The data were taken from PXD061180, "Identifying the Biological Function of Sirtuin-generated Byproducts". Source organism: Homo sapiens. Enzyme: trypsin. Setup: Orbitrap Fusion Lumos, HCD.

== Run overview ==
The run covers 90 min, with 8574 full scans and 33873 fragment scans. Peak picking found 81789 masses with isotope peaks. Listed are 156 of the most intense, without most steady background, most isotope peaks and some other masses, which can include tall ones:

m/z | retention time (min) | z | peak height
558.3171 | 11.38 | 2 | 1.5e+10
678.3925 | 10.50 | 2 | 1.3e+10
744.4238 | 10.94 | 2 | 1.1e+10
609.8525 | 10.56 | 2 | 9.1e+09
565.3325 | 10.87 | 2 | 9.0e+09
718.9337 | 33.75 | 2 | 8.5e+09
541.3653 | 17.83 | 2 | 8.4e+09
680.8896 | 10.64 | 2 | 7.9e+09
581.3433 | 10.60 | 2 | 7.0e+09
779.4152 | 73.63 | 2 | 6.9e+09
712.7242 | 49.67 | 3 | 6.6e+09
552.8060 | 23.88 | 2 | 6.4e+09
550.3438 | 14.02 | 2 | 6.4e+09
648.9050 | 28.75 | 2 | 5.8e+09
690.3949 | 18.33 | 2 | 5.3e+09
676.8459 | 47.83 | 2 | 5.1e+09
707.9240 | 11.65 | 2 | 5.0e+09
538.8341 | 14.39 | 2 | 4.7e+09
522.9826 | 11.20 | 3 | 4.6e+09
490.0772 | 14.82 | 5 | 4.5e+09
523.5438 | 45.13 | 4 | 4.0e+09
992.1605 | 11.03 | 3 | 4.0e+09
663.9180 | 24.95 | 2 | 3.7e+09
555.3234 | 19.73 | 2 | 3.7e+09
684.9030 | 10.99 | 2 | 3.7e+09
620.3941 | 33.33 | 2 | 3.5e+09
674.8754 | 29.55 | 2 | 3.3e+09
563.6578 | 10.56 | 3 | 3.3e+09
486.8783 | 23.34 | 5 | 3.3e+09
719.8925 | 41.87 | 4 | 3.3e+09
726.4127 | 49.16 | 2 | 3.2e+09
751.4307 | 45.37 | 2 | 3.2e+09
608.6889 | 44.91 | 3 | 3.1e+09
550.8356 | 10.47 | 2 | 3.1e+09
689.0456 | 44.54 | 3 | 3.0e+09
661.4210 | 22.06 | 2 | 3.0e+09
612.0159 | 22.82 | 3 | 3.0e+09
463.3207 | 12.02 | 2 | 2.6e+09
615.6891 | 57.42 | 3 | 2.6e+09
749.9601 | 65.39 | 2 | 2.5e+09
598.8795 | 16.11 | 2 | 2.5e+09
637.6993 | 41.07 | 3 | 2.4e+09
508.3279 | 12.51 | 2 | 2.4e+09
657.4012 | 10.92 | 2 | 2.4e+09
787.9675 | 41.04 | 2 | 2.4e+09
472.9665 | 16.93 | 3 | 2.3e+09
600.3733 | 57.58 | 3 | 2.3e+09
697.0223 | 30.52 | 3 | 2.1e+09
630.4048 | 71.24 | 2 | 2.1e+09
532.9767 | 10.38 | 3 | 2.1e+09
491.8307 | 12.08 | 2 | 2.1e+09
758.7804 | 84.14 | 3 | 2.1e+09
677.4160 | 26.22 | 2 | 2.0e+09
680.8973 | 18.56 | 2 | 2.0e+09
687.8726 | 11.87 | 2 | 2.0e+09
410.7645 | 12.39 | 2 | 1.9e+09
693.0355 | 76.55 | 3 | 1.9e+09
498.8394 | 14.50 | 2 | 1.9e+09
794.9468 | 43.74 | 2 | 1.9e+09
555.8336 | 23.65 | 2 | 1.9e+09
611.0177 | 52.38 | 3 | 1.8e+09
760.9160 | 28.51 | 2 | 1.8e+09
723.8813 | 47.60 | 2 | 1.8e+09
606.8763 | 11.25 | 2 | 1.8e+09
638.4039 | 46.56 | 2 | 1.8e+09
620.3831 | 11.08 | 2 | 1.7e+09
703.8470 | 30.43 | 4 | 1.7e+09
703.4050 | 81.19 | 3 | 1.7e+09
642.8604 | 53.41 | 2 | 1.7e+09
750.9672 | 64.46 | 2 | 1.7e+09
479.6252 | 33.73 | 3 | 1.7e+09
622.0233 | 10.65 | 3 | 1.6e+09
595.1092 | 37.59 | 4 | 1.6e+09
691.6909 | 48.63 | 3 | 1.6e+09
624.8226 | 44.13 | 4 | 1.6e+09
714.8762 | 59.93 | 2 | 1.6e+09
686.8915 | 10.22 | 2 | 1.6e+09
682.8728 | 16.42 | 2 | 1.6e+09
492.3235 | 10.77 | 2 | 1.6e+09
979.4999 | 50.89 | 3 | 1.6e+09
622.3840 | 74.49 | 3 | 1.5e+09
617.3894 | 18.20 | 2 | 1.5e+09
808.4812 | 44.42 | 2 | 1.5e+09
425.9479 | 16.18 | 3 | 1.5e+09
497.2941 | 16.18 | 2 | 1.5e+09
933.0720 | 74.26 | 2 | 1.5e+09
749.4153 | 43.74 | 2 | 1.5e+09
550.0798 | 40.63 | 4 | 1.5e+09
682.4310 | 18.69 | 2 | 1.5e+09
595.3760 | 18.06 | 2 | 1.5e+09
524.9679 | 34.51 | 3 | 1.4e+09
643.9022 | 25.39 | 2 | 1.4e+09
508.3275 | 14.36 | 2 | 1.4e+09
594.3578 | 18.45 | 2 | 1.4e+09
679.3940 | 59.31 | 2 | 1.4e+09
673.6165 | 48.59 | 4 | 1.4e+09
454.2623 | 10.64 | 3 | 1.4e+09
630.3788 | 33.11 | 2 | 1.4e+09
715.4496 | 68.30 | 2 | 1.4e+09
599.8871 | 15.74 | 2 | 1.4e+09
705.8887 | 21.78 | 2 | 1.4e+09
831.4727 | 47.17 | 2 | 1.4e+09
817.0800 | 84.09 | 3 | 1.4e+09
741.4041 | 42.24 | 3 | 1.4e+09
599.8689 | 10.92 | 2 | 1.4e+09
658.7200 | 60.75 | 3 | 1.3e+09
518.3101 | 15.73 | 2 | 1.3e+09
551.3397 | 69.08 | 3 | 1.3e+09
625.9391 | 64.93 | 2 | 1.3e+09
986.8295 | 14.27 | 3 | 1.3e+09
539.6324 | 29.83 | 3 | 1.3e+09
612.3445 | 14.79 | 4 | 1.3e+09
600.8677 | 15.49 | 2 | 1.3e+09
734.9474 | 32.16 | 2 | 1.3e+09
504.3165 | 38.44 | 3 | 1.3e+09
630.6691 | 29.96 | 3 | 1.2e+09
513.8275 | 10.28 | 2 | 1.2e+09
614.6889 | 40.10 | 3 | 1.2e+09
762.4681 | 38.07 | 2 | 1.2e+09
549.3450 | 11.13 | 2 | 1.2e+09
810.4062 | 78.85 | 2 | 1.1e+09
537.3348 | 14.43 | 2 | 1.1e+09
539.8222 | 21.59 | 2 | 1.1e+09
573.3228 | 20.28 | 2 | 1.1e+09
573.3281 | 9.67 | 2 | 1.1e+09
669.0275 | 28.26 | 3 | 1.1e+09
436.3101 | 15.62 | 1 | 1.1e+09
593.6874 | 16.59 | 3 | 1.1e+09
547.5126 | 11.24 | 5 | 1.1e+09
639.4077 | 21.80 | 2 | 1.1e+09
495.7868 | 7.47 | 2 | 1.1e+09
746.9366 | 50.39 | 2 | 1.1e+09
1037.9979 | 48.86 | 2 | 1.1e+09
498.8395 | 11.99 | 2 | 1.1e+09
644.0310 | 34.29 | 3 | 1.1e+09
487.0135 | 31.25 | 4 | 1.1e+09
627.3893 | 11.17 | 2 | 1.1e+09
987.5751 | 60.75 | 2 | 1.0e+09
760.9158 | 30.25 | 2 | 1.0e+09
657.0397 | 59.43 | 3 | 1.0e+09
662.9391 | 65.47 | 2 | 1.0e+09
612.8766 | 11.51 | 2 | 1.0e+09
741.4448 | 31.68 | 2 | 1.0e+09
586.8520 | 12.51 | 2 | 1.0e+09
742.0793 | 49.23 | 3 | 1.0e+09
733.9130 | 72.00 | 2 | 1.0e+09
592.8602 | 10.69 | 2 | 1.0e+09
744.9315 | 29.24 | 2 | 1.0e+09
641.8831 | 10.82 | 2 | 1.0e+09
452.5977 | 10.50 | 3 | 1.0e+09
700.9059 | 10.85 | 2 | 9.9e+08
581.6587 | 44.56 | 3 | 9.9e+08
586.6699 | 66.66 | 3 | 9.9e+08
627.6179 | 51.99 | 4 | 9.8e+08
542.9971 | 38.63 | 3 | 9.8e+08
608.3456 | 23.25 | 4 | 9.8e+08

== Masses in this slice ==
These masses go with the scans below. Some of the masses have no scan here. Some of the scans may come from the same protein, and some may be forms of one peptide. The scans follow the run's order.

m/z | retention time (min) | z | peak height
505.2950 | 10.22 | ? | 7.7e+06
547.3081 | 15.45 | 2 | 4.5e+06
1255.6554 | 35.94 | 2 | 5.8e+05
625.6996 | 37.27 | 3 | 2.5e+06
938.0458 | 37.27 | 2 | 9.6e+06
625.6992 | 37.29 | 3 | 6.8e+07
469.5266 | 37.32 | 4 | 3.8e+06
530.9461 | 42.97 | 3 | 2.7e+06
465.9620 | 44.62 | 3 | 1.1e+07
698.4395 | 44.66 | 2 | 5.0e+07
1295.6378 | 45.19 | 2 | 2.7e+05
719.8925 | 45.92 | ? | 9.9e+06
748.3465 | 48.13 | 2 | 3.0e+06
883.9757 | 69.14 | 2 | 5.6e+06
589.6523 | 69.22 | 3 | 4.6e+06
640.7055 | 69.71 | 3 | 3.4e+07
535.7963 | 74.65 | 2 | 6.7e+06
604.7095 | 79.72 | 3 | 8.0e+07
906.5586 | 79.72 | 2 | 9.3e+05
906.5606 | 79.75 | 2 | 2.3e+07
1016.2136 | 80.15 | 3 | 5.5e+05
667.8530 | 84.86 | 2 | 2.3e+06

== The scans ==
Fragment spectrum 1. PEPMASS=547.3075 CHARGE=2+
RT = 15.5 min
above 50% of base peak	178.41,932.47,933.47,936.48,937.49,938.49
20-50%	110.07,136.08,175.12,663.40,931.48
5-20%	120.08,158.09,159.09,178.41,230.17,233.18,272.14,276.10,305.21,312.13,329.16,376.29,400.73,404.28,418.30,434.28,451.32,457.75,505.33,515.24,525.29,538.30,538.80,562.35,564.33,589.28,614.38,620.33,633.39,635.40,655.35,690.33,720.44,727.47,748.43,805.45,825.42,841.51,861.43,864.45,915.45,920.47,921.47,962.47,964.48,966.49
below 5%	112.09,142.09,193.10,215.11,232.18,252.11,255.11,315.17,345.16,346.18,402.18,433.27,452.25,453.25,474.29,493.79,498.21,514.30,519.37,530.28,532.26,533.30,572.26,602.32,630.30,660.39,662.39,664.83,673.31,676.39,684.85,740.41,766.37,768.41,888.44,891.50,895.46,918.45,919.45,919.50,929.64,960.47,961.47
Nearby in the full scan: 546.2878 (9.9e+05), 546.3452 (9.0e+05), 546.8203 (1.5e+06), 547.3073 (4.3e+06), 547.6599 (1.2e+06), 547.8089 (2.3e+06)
Explained peaks: 175.12 = y(1), 346.18 = y(3), 532.26 = y(4), 589.28 = y(5), 690.33 = y(6), 404.28 = b(1), 505.33 = b(2), 562.35 = b(3), 748.43 = b(4), 805.45 = b(5), 919.50 = b(6), 158.09 = y(1)-NH3, 272.14 = y(2)-NH3, 329.16 = y(3)-NH3, 515.24 = y(4)-NH3, 572.26 = y(5)-NH3, 673.31 = y(6)-NH3, 376.29 = a(1), 720.44 = a(4), 891.50 = a(6), 538.30 = p-H2O(2+), 538.80 = p-NH3(2+), 112.09 = Imm-R-NH3, 159.09 = Imm-W, 305.21 = cleaved tag
Peptide: (tmtpro)-VTGWGNR - almost certain, 99%
Source protein: Prothrombin (F2, P00735, Bos taurus), a common contaminant

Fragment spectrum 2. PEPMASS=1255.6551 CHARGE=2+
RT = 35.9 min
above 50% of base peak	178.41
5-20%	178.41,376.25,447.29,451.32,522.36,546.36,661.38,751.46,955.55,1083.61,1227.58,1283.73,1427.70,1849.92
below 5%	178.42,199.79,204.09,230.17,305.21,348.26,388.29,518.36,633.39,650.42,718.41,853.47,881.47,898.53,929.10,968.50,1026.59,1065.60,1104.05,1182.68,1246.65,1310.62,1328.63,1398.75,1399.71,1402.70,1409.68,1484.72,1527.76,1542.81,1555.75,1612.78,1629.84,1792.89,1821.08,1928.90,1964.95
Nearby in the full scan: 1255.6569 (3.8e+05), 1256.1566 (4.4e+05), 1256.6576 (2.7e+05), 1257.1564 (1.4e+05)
Explained peaks: 451.32 = y(1), 522.36 = y(2), 650.42 = y(3), 751.46 = y(4), 898.53 = y(5), 955.55 = y(6), 1026.59 = y(7), 1083.61 = y(8), 1182.68 = y(9), 1283.73 = y(10), 1398.75 = y(11), 1542.81 = y(13), 1629.84 = y(14), 1849.92 = y(16), 1964.95 = y(17), 376.25 = b(1), 447.29 = b(2), 546.36 = b(3), 661.38 = b(4), 718.41 = b(5), 881.47 = b(6), 968.50 = b(7), 1227.58 = b(10), 1328.63 = b(11), 1427.70 = b(12), 1484.72 = b(13), 1555.75 = b(14), 1612.78 = b(15), 633.39 = y(3)-NH3, 1065.60 = y(8)-H2O, 1310.62 = b(11)-H2O, 1409.68 = b(12)-H2O, 348.26 = a(1), 518.36 = a(3), 853.47 = a(6), 1527.76 = a(14), 1246.65 = p-H2O(2+), 305.21 = cleaved tag
Peptide: (tmtpro)-AAVN(deam)GYSGSDTVGAGFTQAK(tmtpro) - almost certain, 99%
Source protein: Heat shock 70 kDa protein 12A (HSPA12A, O43301)

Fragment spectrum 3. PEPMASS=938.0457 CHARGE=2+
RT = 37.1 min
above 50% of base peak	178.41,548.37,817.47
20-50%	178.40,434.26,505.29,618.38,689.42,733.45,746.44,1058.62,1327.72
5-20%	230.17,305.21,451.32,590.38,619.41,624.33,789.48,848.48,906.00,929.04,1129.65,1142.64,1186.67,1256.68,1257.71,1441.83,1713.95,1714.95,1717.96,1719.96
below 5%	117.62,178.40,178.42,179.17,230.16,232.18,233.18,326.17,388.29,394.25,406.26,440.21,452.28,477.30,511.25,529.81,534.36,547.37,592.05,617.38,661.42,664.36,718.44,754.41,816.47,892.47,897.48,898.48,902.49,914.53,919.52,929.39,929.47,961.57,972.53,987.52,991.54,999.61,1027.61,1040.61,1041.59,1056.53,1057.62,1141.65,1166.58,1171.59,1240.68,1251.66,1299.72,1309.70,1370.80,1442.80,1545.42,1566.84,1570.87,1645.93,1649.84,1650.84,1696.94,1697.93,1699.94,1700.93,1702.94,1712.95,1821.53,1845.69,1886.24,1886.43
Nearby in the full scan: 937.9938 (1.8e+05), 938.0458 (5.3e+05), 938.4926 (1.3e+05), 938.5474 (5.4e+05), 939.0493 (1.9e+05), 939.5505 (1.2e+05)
Explained peaks: 451.32 = y(1), 548.37 = y(2), 619.41 = y(3), 733.45 = y(4), 848.48 = y(5), 961.57 = y(6), 1058.62 = y(7), 529.81 = y(7)(2+), 1129.65 = y(8), 1186.67 = y(9), 1257.71 = y(10), 1370.80 = y(11), 1441.83 = y(12), 434.26 = b(1), 505.29 = b(2), 618.38 = b(3), 689.42 = b(4), 746.44 = b(5), 817.47 = b(6), 914.53 = b(7), 1027.61 = b(8), 1142.64 = b(9), 1256.68 = b(10), 1327.72 = b(11), 1040.61 = y(7)-H2O, 1041.59 = y(7)-NH3, 1240.68 = y(10)-NH3, 1309.70 = b(11)-H2O, 406.26 = a(1), 477.30 = a(2), 590.38 = a(3), 661.42 = a(4), 718.44 = a(5), 789.48 = a(6), 999.61 = a(8), 1299.72 = a(11), 929.04 = p-H2O(2+), 326.17 = int. PLD, 440.21 = int. PLDN, 511.25 = int. PLDNA, 305.21 = cleaved tag
Peptide: (tmtpro)-EALAGAPLDNAPK(tmtpro) - almost certain, 99%
Source protein: Large ribosomal subunit protein bL12m (MRPL12, P52815)

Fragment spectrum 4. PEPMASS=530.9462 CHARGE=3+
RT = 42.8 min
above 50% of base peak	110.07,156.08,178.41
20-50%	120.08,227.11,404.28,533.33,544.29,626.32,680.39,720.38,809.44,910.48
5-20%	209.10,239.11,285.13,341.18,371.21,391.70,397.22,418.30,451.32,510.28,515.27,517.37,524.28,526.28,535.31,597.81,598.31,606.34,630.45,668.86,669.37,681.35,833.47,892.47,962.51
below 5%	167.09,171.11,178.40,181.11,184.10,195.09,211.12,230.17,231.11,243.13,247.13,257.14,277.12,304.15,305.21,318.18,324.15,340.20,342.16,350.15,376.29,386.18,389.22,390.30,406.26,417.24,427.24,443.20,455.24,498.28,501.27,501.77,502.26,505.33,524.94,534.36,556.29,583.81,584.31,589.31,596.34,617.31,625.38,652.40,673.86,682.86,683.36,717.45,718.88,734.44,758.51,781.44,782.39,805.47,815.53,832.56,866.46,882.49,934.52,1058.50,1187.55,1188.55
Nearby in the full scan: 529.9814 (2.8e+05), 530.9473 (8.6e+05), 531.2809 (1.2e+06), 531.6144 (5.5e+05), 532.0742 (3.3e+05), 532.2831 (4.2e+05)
Explained peaks: 156.08 = y(1), 227.11 = y(2), 340.20 = y(3), 397.22 = y(4), 544.29 = y(5), 681.35 = y(6), 341.18 = y(6)(2+), 782.39 = y(7), 391.70 = y(7)(2+), 1058.50 = y(9), 1187.55 = y(10), 404.28 = b(1), 533.33 = b(2), 680.39 = b(3), 809.44 = b(4), 910.48 = b(5), 524.28 = b(6)(2+), 597.81 = b(7)(2+), 626.32 = b(8)(2+), 682.86 = b(9)(2+), 209.10 = y(2)-H2O, 892.47 = b(5)-H2O, 515.27 = b(6)-H2O(2+), 617.31 = b(8)-H2O(2+), 673.86 = b(9)-H2O(2+), 376.29 = a(1), 505.33 = a(2), 652.40 = a(3), 781.44 = a(4), 882.49 = a(5), 524.94 = p-H2O(3+), 171.11 = int. GI, 211.12 = int. TH-CO, 239.11 = int. TH, 257.14 = int. HF-CO, 277.12 = int. EF, 285.13 = int. HF, 318.18 = int. FGI, 342.16 = int. HFG, 386.18 = int. THF, 389.22 = int. FGIA, 443.20 = int. THFG, 455.24 = int. HFGI, 110.07 = Imm-H, 120.08 = Imm-F, 305.21 = cleaved tag, 598.31 = b(7)(2+) 13C, 683.36 = b(9)(2+) 13C
Peptide: (tmtpro)-VEFETHFGIAH - almost certain, 99%
Source protein: Glutamine--fructose-6-phosphate aminotransferase [isomerizing] 2 (GFPT2, O94808)

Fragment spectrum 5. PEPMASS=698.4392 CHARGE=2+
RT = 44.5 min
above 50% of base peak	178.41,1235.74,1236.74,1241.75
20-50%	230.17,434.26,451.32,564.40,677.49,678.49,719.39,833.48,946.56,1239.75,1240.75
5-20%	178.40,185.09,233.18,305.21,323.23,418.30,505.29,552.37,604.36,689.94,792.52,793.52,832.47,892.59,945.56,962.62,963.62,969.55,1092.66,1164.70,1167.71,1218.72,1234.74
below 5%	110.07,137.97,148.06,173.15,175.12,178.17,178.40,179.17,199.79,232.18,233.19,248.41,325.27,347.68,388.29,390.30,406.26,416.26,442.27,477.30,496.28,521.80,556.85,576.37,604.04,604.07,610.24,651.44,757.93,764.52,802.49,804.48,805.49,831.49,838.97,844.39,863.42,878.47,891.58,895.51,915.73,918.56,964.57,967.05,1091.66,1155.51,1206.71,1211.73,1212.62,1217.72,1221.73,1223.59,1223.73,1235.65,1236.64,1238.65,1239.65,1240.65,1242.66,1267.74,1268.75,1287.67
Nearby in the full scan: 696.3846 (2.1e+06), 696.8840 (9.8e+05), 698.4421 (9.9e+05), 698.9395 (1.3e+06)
Explained peaks: 451.32 = y(1), 564.40 = y(2), 677.49 = y(3), 792.52 = y(4), 891.58 = y(5), 962.62 = y(6), 434.26 = b(1), 505.29 = b(2), 604.36 = b(3), 719.39 = b(4), 832.47 = b(5), 945.56 = b(6), 406.26 = a(1), 477.30 = a(2), 576.37 = a(3), 804.48 = a(5), 305.21 = cleaved tag, 805.49 = a(5) 13C
Peptide: (tmtpro)-EAVDILK(tmtpro) - almost certain, 99%
Source protein: Adenosine deaminase (ADA, P00813)

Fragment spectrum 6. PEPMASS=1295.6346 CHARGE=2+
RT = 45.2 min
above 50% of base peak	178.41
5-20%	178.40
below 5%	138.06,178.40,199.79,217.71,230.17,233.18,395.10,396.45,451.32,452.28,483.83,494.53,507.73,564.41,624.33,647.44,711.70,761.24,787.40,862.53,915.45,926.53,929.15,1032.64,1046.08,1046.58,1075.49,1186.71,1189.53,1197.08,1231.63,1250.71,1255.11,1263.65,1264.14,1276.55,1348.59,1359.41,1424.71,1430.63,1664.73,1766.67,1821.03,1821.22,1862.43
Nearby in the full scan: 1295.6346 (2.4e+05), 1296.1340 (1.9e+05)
Explained peaks: 451.32 = y(1), 564.41 = y(2), 926.53 = y(5), 452.28 = b(1), 624.33 = b(3), 787.40 = b(4), 915.45 = b(5), 1075.49 = b(6), 1189.53 = b(7), 1276.55 = b(8), 1664.73 = b(12), 647.44 = y(3)-CH4SO, 862.53 = y(5)-CH4SO, 1032.64 = y(7)-CH4SO, 1250.71 = y(9)-CH4SO, 1430.63 = b(10)-CH4SO
Peptide: (tmtpro)-FGDYQC(cam)NSAM(ox)GISQM(ox)LK(tmtpro) - highly likely, 90%
Source protein: Arginine--tRNA ligase, cytoplasmic (RARS1, P54136)

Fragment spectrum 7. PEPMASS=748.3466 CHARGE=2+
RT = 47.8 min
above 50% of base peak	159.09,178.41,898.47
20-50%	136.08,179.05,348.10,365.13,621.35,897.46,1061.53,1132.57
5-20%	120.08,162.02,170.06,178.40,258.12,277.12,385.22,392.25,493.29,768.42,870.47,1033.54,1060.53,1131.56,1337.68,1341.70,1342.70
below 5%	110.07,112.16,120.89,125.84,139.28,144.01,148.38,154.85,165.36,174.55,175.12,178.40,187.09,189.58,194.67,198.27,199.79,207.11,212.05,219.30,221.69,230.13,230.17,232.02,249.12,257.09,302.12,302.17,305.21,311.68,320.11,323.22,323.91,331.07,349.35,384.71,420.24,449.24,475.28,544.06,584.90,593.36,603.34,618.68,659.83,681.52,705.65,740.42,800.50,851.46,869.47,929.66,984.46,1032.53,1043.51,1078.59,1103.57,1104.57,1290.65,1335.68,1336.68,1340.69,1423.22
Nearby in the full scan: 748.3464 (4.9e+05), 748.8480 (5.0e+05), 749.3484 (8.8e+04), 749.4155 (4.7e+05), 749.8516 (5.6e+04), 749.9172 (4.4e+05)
Explained peaks: 179.05 = y(1), 365.13 = y(2), 392.25 = b(1), 493.29 = b(2), 621.35 = b(3), 768.42 = b(4), 897.46 = b(5), 1060.53 = b(6), 1131.56 = b(7), 475.28 = b(2)-H2O, 603.34 = b(3)-H2O, 593.36 = a(3), 869.47 = a(5), 1032.53 = a(6), 1103.57 = a(7), 120.08 = Imm-F, 136.08 = Imm-Y, 159.09 = Imm-W, 305.21 = cleaved tag
Peptide: (tmtpro)-STQFEYAWC(cam) - almost certain, 99%
Source protein: Mitochondrial fission 1 protein (FIS1, Q9Y3D6)

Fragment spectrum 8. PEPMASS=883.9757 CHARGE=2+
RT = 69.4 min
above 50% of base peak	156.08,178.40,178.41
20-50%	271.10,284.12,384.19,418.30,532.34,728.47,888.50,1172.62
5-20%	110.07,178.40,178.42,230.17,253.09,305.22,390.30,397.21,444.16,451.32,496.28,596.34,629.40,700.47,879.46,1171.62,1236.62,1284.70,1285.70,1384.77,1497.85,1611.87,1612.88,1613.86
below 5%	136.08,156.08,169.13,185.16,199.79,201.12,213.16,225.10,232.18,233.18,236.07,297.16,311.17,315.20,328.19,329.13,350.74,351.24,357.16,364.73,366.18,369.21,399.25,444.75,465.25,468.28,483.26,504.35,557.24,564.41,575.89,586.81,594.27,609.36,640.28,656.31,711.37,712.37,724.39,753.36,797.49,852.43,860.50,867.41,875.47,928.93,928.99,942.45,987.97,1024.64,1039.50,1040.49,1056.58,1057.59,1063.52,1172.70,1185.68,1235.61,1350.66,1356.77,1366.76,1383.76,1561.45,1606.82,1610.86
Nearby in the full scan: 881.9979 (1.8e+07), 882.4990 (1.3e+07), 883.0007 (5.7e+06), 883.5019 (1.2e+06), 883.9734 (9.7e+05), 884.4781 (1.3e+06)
Explained peaks: 156.08 = y(1), 271.10 = y(2), 384.19 = y(3), 483.26 = y(4), 596.34 = y(5), 711.37 = y(6), 879.46 = y(8), 1039.50 = y(9), 1235.61 = y(11), 418.30 = b(1), 532.34 = b(2), 629.40 = b(3), 728.47 = b(4), 888.50 = b(5), 1056.58 = b(7), 1171.62 = b(8), 1284.70 = b(9), 1383.76 = b(10), 1611.87 = b(12), 253.09 = y(2)-H2O, 366.18 = y(3)-H2O, 465.25 = y(4)-H2O, 390.30 = a(1), 504.35 = a(2), 700.47 = a(4), 860.50 = a(5), 875.47 = p-NH3(2+), 185.16 = int. LV-CO, 213.16 = int. LV, 284.12 = int. PAD, 311.17 = int. NPV, 328.19 = int. DLV, 329.13 = int. C(cam)PA, 357.16 = int. PVC(cam), 397.21 = int. PADL, 444.16 = int. C(cam)PAD, 496.28 = int. PADLV, 609.36 = int. PADLVI, 640.28 = int. PVC(cam)PAD, 110.07 = Imm-H, 305.22 = cleaved tag, 1057.59 = b(7) 13C, 1172.62 = b(8) 13C, 1612.88 = b(12) 13C
Peptide: (tmtpro)-INPVC(cam)PADLVIDH - almost certain, 99%
Source protein: Cytoplasmic aconitate hydratase (ACO1, P21399)

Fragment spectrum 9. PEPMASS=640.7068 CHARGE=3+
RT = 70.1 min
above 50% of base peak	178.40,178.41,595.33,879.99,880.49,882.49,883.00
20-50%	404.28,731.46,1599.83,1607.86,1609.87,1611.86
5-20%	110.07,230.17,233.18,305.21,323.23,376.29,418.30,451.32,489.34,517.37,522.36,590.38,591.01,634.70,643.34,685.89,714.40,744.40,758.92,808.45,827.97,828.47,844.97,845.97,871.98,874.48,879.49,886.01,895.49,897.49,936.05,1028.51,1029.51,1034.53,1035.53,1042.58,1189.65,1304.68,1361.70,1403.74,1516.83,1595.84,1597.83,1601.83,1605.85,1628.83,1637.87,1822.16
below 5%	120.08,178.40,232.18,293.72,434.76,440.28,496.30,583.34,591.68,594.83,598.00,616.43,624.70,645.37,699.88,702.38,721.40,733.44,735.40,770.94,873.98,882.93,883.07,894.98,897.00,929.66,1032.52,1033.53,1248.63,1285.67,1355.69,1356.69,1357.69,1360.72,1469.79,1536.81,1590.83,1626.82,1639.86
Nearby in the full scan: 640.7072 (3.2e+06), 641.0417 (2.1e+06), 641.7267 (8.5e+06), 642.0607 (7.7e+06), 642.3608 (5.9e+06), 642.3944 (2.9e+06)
Explained peaks: none
Peptide: no peptide assigned

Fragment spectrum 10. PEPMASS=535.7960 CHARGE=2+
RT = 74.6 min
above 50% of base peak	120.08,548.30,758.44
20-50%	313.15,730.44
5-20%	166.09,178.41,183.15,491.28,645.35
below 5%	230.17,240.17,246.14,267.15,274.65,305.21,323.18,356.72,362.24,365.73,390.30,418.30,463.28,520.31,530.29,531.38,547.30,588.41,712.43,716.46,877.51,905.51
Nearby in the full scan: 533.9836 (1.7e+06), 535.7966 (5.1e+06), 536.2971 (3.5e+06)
Explained peaks: 166.09 = y(1), 313.15 = y(2), 362.24 = b(1), 491.28 = b(2), 548.30 = b(3), 645.35 = b(4), 758.44 = b(5), 905.51 = b(6), 530.29 = b(3)-H2O, 463.28 = a(2), 520.31 = a(3), 730.44 = a(5), 877.51 = a(6), 120.08 = Imm-F, 305.21 = cleaved tag
Peptide: (tmtpro)-GEGPIFF - almost certain, 99%
Source protein: Dipeptidyl peptidase 2 (DPP7, Q9UHL4)

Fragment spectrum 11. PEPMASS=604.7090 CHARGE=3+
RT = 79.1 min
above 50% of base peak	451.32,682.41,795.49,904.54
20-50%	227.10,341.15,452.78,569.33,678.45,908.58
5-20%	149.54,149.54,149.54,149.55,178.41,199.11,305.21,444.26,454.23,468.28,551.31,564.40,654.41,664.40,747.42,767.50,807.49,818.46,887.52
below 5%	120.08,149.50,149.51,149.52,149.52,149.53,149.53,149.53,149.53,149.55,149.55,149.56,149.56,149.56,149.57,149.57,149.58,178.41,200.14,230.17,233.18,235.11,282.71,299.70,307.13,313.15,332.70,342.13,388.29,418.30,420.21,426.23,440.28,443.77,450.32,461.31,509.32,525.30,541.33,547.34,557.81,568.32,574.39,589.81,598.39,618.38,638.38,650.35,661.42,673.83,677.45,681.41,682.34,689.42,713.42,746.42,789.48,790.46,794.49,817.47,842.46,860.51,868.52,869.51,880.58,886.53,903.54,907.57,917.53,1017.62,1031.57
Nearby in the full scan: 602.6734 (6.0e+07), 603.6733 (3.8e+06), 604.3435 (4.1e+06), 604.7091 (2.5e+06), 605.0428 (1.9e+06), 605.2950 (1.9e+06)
Explained peaks: 451.32 = y(1), 564.40 = y(2), 282.71 = y(2)(2+), 678.45 = y(3), 807.49 = y(4), 904.54 = y(5), 452.78 = y(5)(2+), 1017.62 = y(6), 509.32 = y(6)(2+), 468.28 = b(1), 569.33 = b(2), 682.41 = b(3), 795.49 = b(4), 908.58 = b(5), 661.42 = y(3)-NH3, 789.48 = y(4)-H2O, 790.46 = y(4)-NH3, 886.53 = y(5)-H2O, 887.52 = y(5)-NH3, 443.77 = y(5)-H2O(2+), 444.26 = y(5)-NH3(2+), 551.31 = b(2)-H2O, 664.40 = b(3)-H2O, 440.28 = a(1), 541.33 = a(2), 654.41 = a(3), 767.50 = a(4), 880.58 = a(5), 199.11 = int. PE-CO, 227.10 = int. PE, 341.15 = int. PEN, 454.23 = int. IPEN, 305.21 = cleaved tag
Peptide: (tmtpro)-YTIIIPENLK(tmtpro) - almost certain, 99%
Source protein: Cytoplasmic aconitate hydratase (ACO1, P21399)

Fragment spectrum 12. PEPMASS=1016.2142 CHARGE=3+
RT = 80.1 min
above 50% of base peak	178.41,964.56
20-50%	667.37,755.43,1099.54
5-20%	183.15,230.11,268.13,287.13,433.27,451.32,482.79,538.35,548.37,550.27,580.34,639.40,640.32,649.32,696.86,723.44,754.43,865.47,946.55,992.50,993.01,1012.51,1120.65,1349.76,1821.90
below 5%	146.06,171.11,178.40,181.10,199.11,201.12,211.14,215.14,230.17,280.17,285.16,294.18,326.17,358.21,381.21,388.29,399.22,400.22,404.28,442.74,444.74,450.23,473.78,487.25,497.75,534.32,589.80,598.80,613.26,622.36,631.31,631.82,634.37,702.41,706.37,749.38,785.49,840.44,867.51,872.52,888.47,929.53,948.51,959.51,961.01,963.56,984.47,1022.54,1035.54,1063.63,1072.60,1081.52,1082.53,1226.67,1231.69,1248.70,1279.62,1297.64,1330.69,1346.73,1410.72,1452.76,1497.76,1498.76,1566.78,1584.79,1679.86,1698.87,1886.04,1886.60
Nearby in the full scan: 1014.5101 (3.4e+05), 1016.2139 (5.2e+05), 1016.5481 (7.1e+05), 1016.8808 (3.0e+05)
Explained peaks: 451.32 = y(1), 538.35 = y(2), 639.40 = y(3), 754.43 = y(4), 867.51 = y(5), 964.56 = y(6), 482.79 = y(6)(2+), 1063.63 = y(7), 1120.65 = y(8), 1248.70 = y(9), 1349.76 = y(10), 433.27 = b(1), 580.34 = b(2), 667.37 = b(3), 865.47 = b(5), 1012.51 = b(6), 1099.54 = b(7), 1297.64 = b(9), 1410.72 = b(10), 1497.76 = b(11), 1584.79 = b(12), 946.55 = y(6)-H2O, 473.78 = y(6)-H2O(2+), 1231.69 = y(9)-NH3, 948.51 = b(6)-CH4SO, 1035.54 = b(7)-CH4SO, 1081.52 = b(7)-H2O, 1279.62 = b(9)-H2O, 1346.73 = b(10)-CH4SO, 1566.78 = b(12)-H2O, 1679.86 = b(13)-H2O, 171.11 = int. PT-CO, 181.10 = int. PT-H2O, 183.15 = int. PL-CO, 199.11 = int. PT, 201.12 = int. LS, 211.14 = int. PL, 215.14 = int. TL, 230.11 = int. TQ, 285.16 = int. QGV, 287.13 = int. TQG, 326.17 = int. PLD, 399.22 = int. SPTL, 400.22 = int. ITQG, 1082.53 = b(7)-H2O 13C, 1498.76 = b(11) 13C
Peptide: (tmtpro)-QFSPTM(ox)SPTLSSITQGVPLDTSK(tmtpro) - almost certain, 99%
Source protein: CREB-regulated transcription coactivator 2 (CRTC2, Q53ET0)

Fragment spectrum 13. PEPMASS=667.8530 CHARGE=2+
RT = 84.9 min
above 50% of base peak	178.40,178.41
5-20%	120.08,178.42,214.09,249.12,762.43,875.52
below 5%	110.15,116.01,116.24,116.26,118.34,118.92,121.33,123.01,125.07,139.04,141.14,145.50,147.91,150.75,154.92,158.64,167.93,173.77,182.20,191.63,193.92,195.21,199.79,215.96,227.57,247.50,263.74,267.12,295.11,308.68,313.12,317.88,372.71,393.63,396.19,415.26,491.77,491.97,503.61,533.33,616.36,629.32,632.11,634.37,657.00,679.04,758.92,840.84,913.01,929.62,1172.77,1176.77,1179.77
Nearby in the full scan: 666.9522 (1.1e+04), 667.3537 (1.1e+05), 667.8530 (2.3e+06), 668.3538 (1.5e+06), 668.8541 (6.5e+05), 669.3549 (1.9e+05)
Explained peaks: 313.12 = y(2), 533.33 = b(2), 634.37 = b(3), 762.43 = b(4), 875.52 = b(5), 249.12 = y(2)-CH4SO, 295.11 = y(2)-H2O, 396.19 = y(3)-CH4SO, 616.36 = b(3)-H2O, 120.08 = Imm-F
Peptide: (tmtpro)-DLTQLFM(ox)F - more likely than not, 75%
Source protein: Dipeptidyl peptidase 2 (DPP7, Q9UHL4), if the peptide is right

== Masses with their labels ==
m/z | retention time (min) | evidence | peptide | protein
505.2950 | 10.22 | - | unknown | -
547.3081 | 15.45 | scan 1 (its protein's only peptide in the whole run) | (tmtpro)-VTGWGNR | F2 of Bos taurus, a contaminant (rests on one peptide)
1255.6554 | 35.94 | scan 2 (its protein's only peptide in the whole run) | (tmtpro)-AAVN(deam)GYSGSDTVGAGFTQAK(tmtpro) | HSPA12A (rests on one peptide)
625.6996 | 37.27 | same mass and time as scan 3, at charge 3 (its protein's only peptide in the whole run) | (tmtpro)-EALAGAPLDNAPK(tmtpro) | MRPL12 (rests on one peptide)
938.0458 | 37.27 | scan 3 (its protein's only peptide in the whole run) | (tmtpro)-EALAGAPLDNAPK(tmtpro) | MRPL12 (rests on one peptide)
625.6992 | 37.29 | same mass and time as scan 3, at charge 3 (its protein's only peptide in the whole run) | (tmtpro)-EALAGAPLDNAPK(tmtpro) | MRPL12 (rests on one peptide)
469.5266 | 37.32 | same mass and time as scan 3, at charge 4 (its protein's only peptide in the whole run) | (tmtpro)-EALAGAPLDNAPK(tmtpro) | MRPL12 (rests on one peptide)
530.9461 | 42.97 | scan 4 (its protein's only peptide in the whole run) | (tmtpro)-VEFETHFGIAH | GFPT2 (rests on one peptide)
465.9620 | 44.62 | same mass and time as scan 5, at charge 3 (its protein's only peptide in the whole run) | (tmtpro)-EAVDILK(tmtpro) | ADA (rests on one peptide)
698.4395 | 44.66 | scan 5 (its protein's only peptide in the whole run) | (tmtpro)-EAVDILK(tmtpro) | ADA (rests on one peptide)
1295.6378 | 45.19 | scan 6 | (tmtpro)-FGDYQC(cam)NSAM(ox)GISQM(ox)LK(tmtpro) | RARS1
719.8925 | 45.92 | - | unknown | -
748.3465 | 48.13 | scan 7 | (tmtpro)-STQFEYAWC(cam) | FIS1
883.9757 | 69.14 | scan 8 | (tmtpro)-INPVC(cam)PADLVIDH | ACO1
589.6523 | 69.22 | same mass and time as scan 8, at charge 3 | (tmtpro)-INPVC(cam)PADLVIDH | ACO1
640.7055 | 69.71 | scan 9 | unknown | -
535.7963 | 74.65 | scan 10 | (tmtpro)-GEGPIFF | DPP7
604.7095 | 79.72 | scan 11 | (tmtpro)-YTIIIPENLK(tmtpro) | ACO1
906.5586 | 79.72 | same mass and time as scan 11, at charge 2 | (tmtpro)-YTIIIPENLK(tmtpro) | ACO1
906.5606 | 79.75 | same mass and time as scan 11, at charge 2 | (tmtpro)-YTIIIPENLK(tmtpro) | ACO1
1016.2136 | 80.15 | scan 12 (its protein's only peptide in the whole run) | (tmtpro)-QFSPTM(ox)SPTLSSITQGVPLDTSK(tmtpro) | CRTC2 (rests on one peptide)
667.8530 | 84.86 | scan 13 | (tmtpro)-DLTQLFM(ox)F (uncertain) | DPP7, if the peptide is right

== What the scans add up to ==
- Scans 8 and 11: 2 peptides of Cytoplasmic aconitate hydratase (ACO1, P21399). These scans cover residues 114-126 and 835-844 of its 889 residues.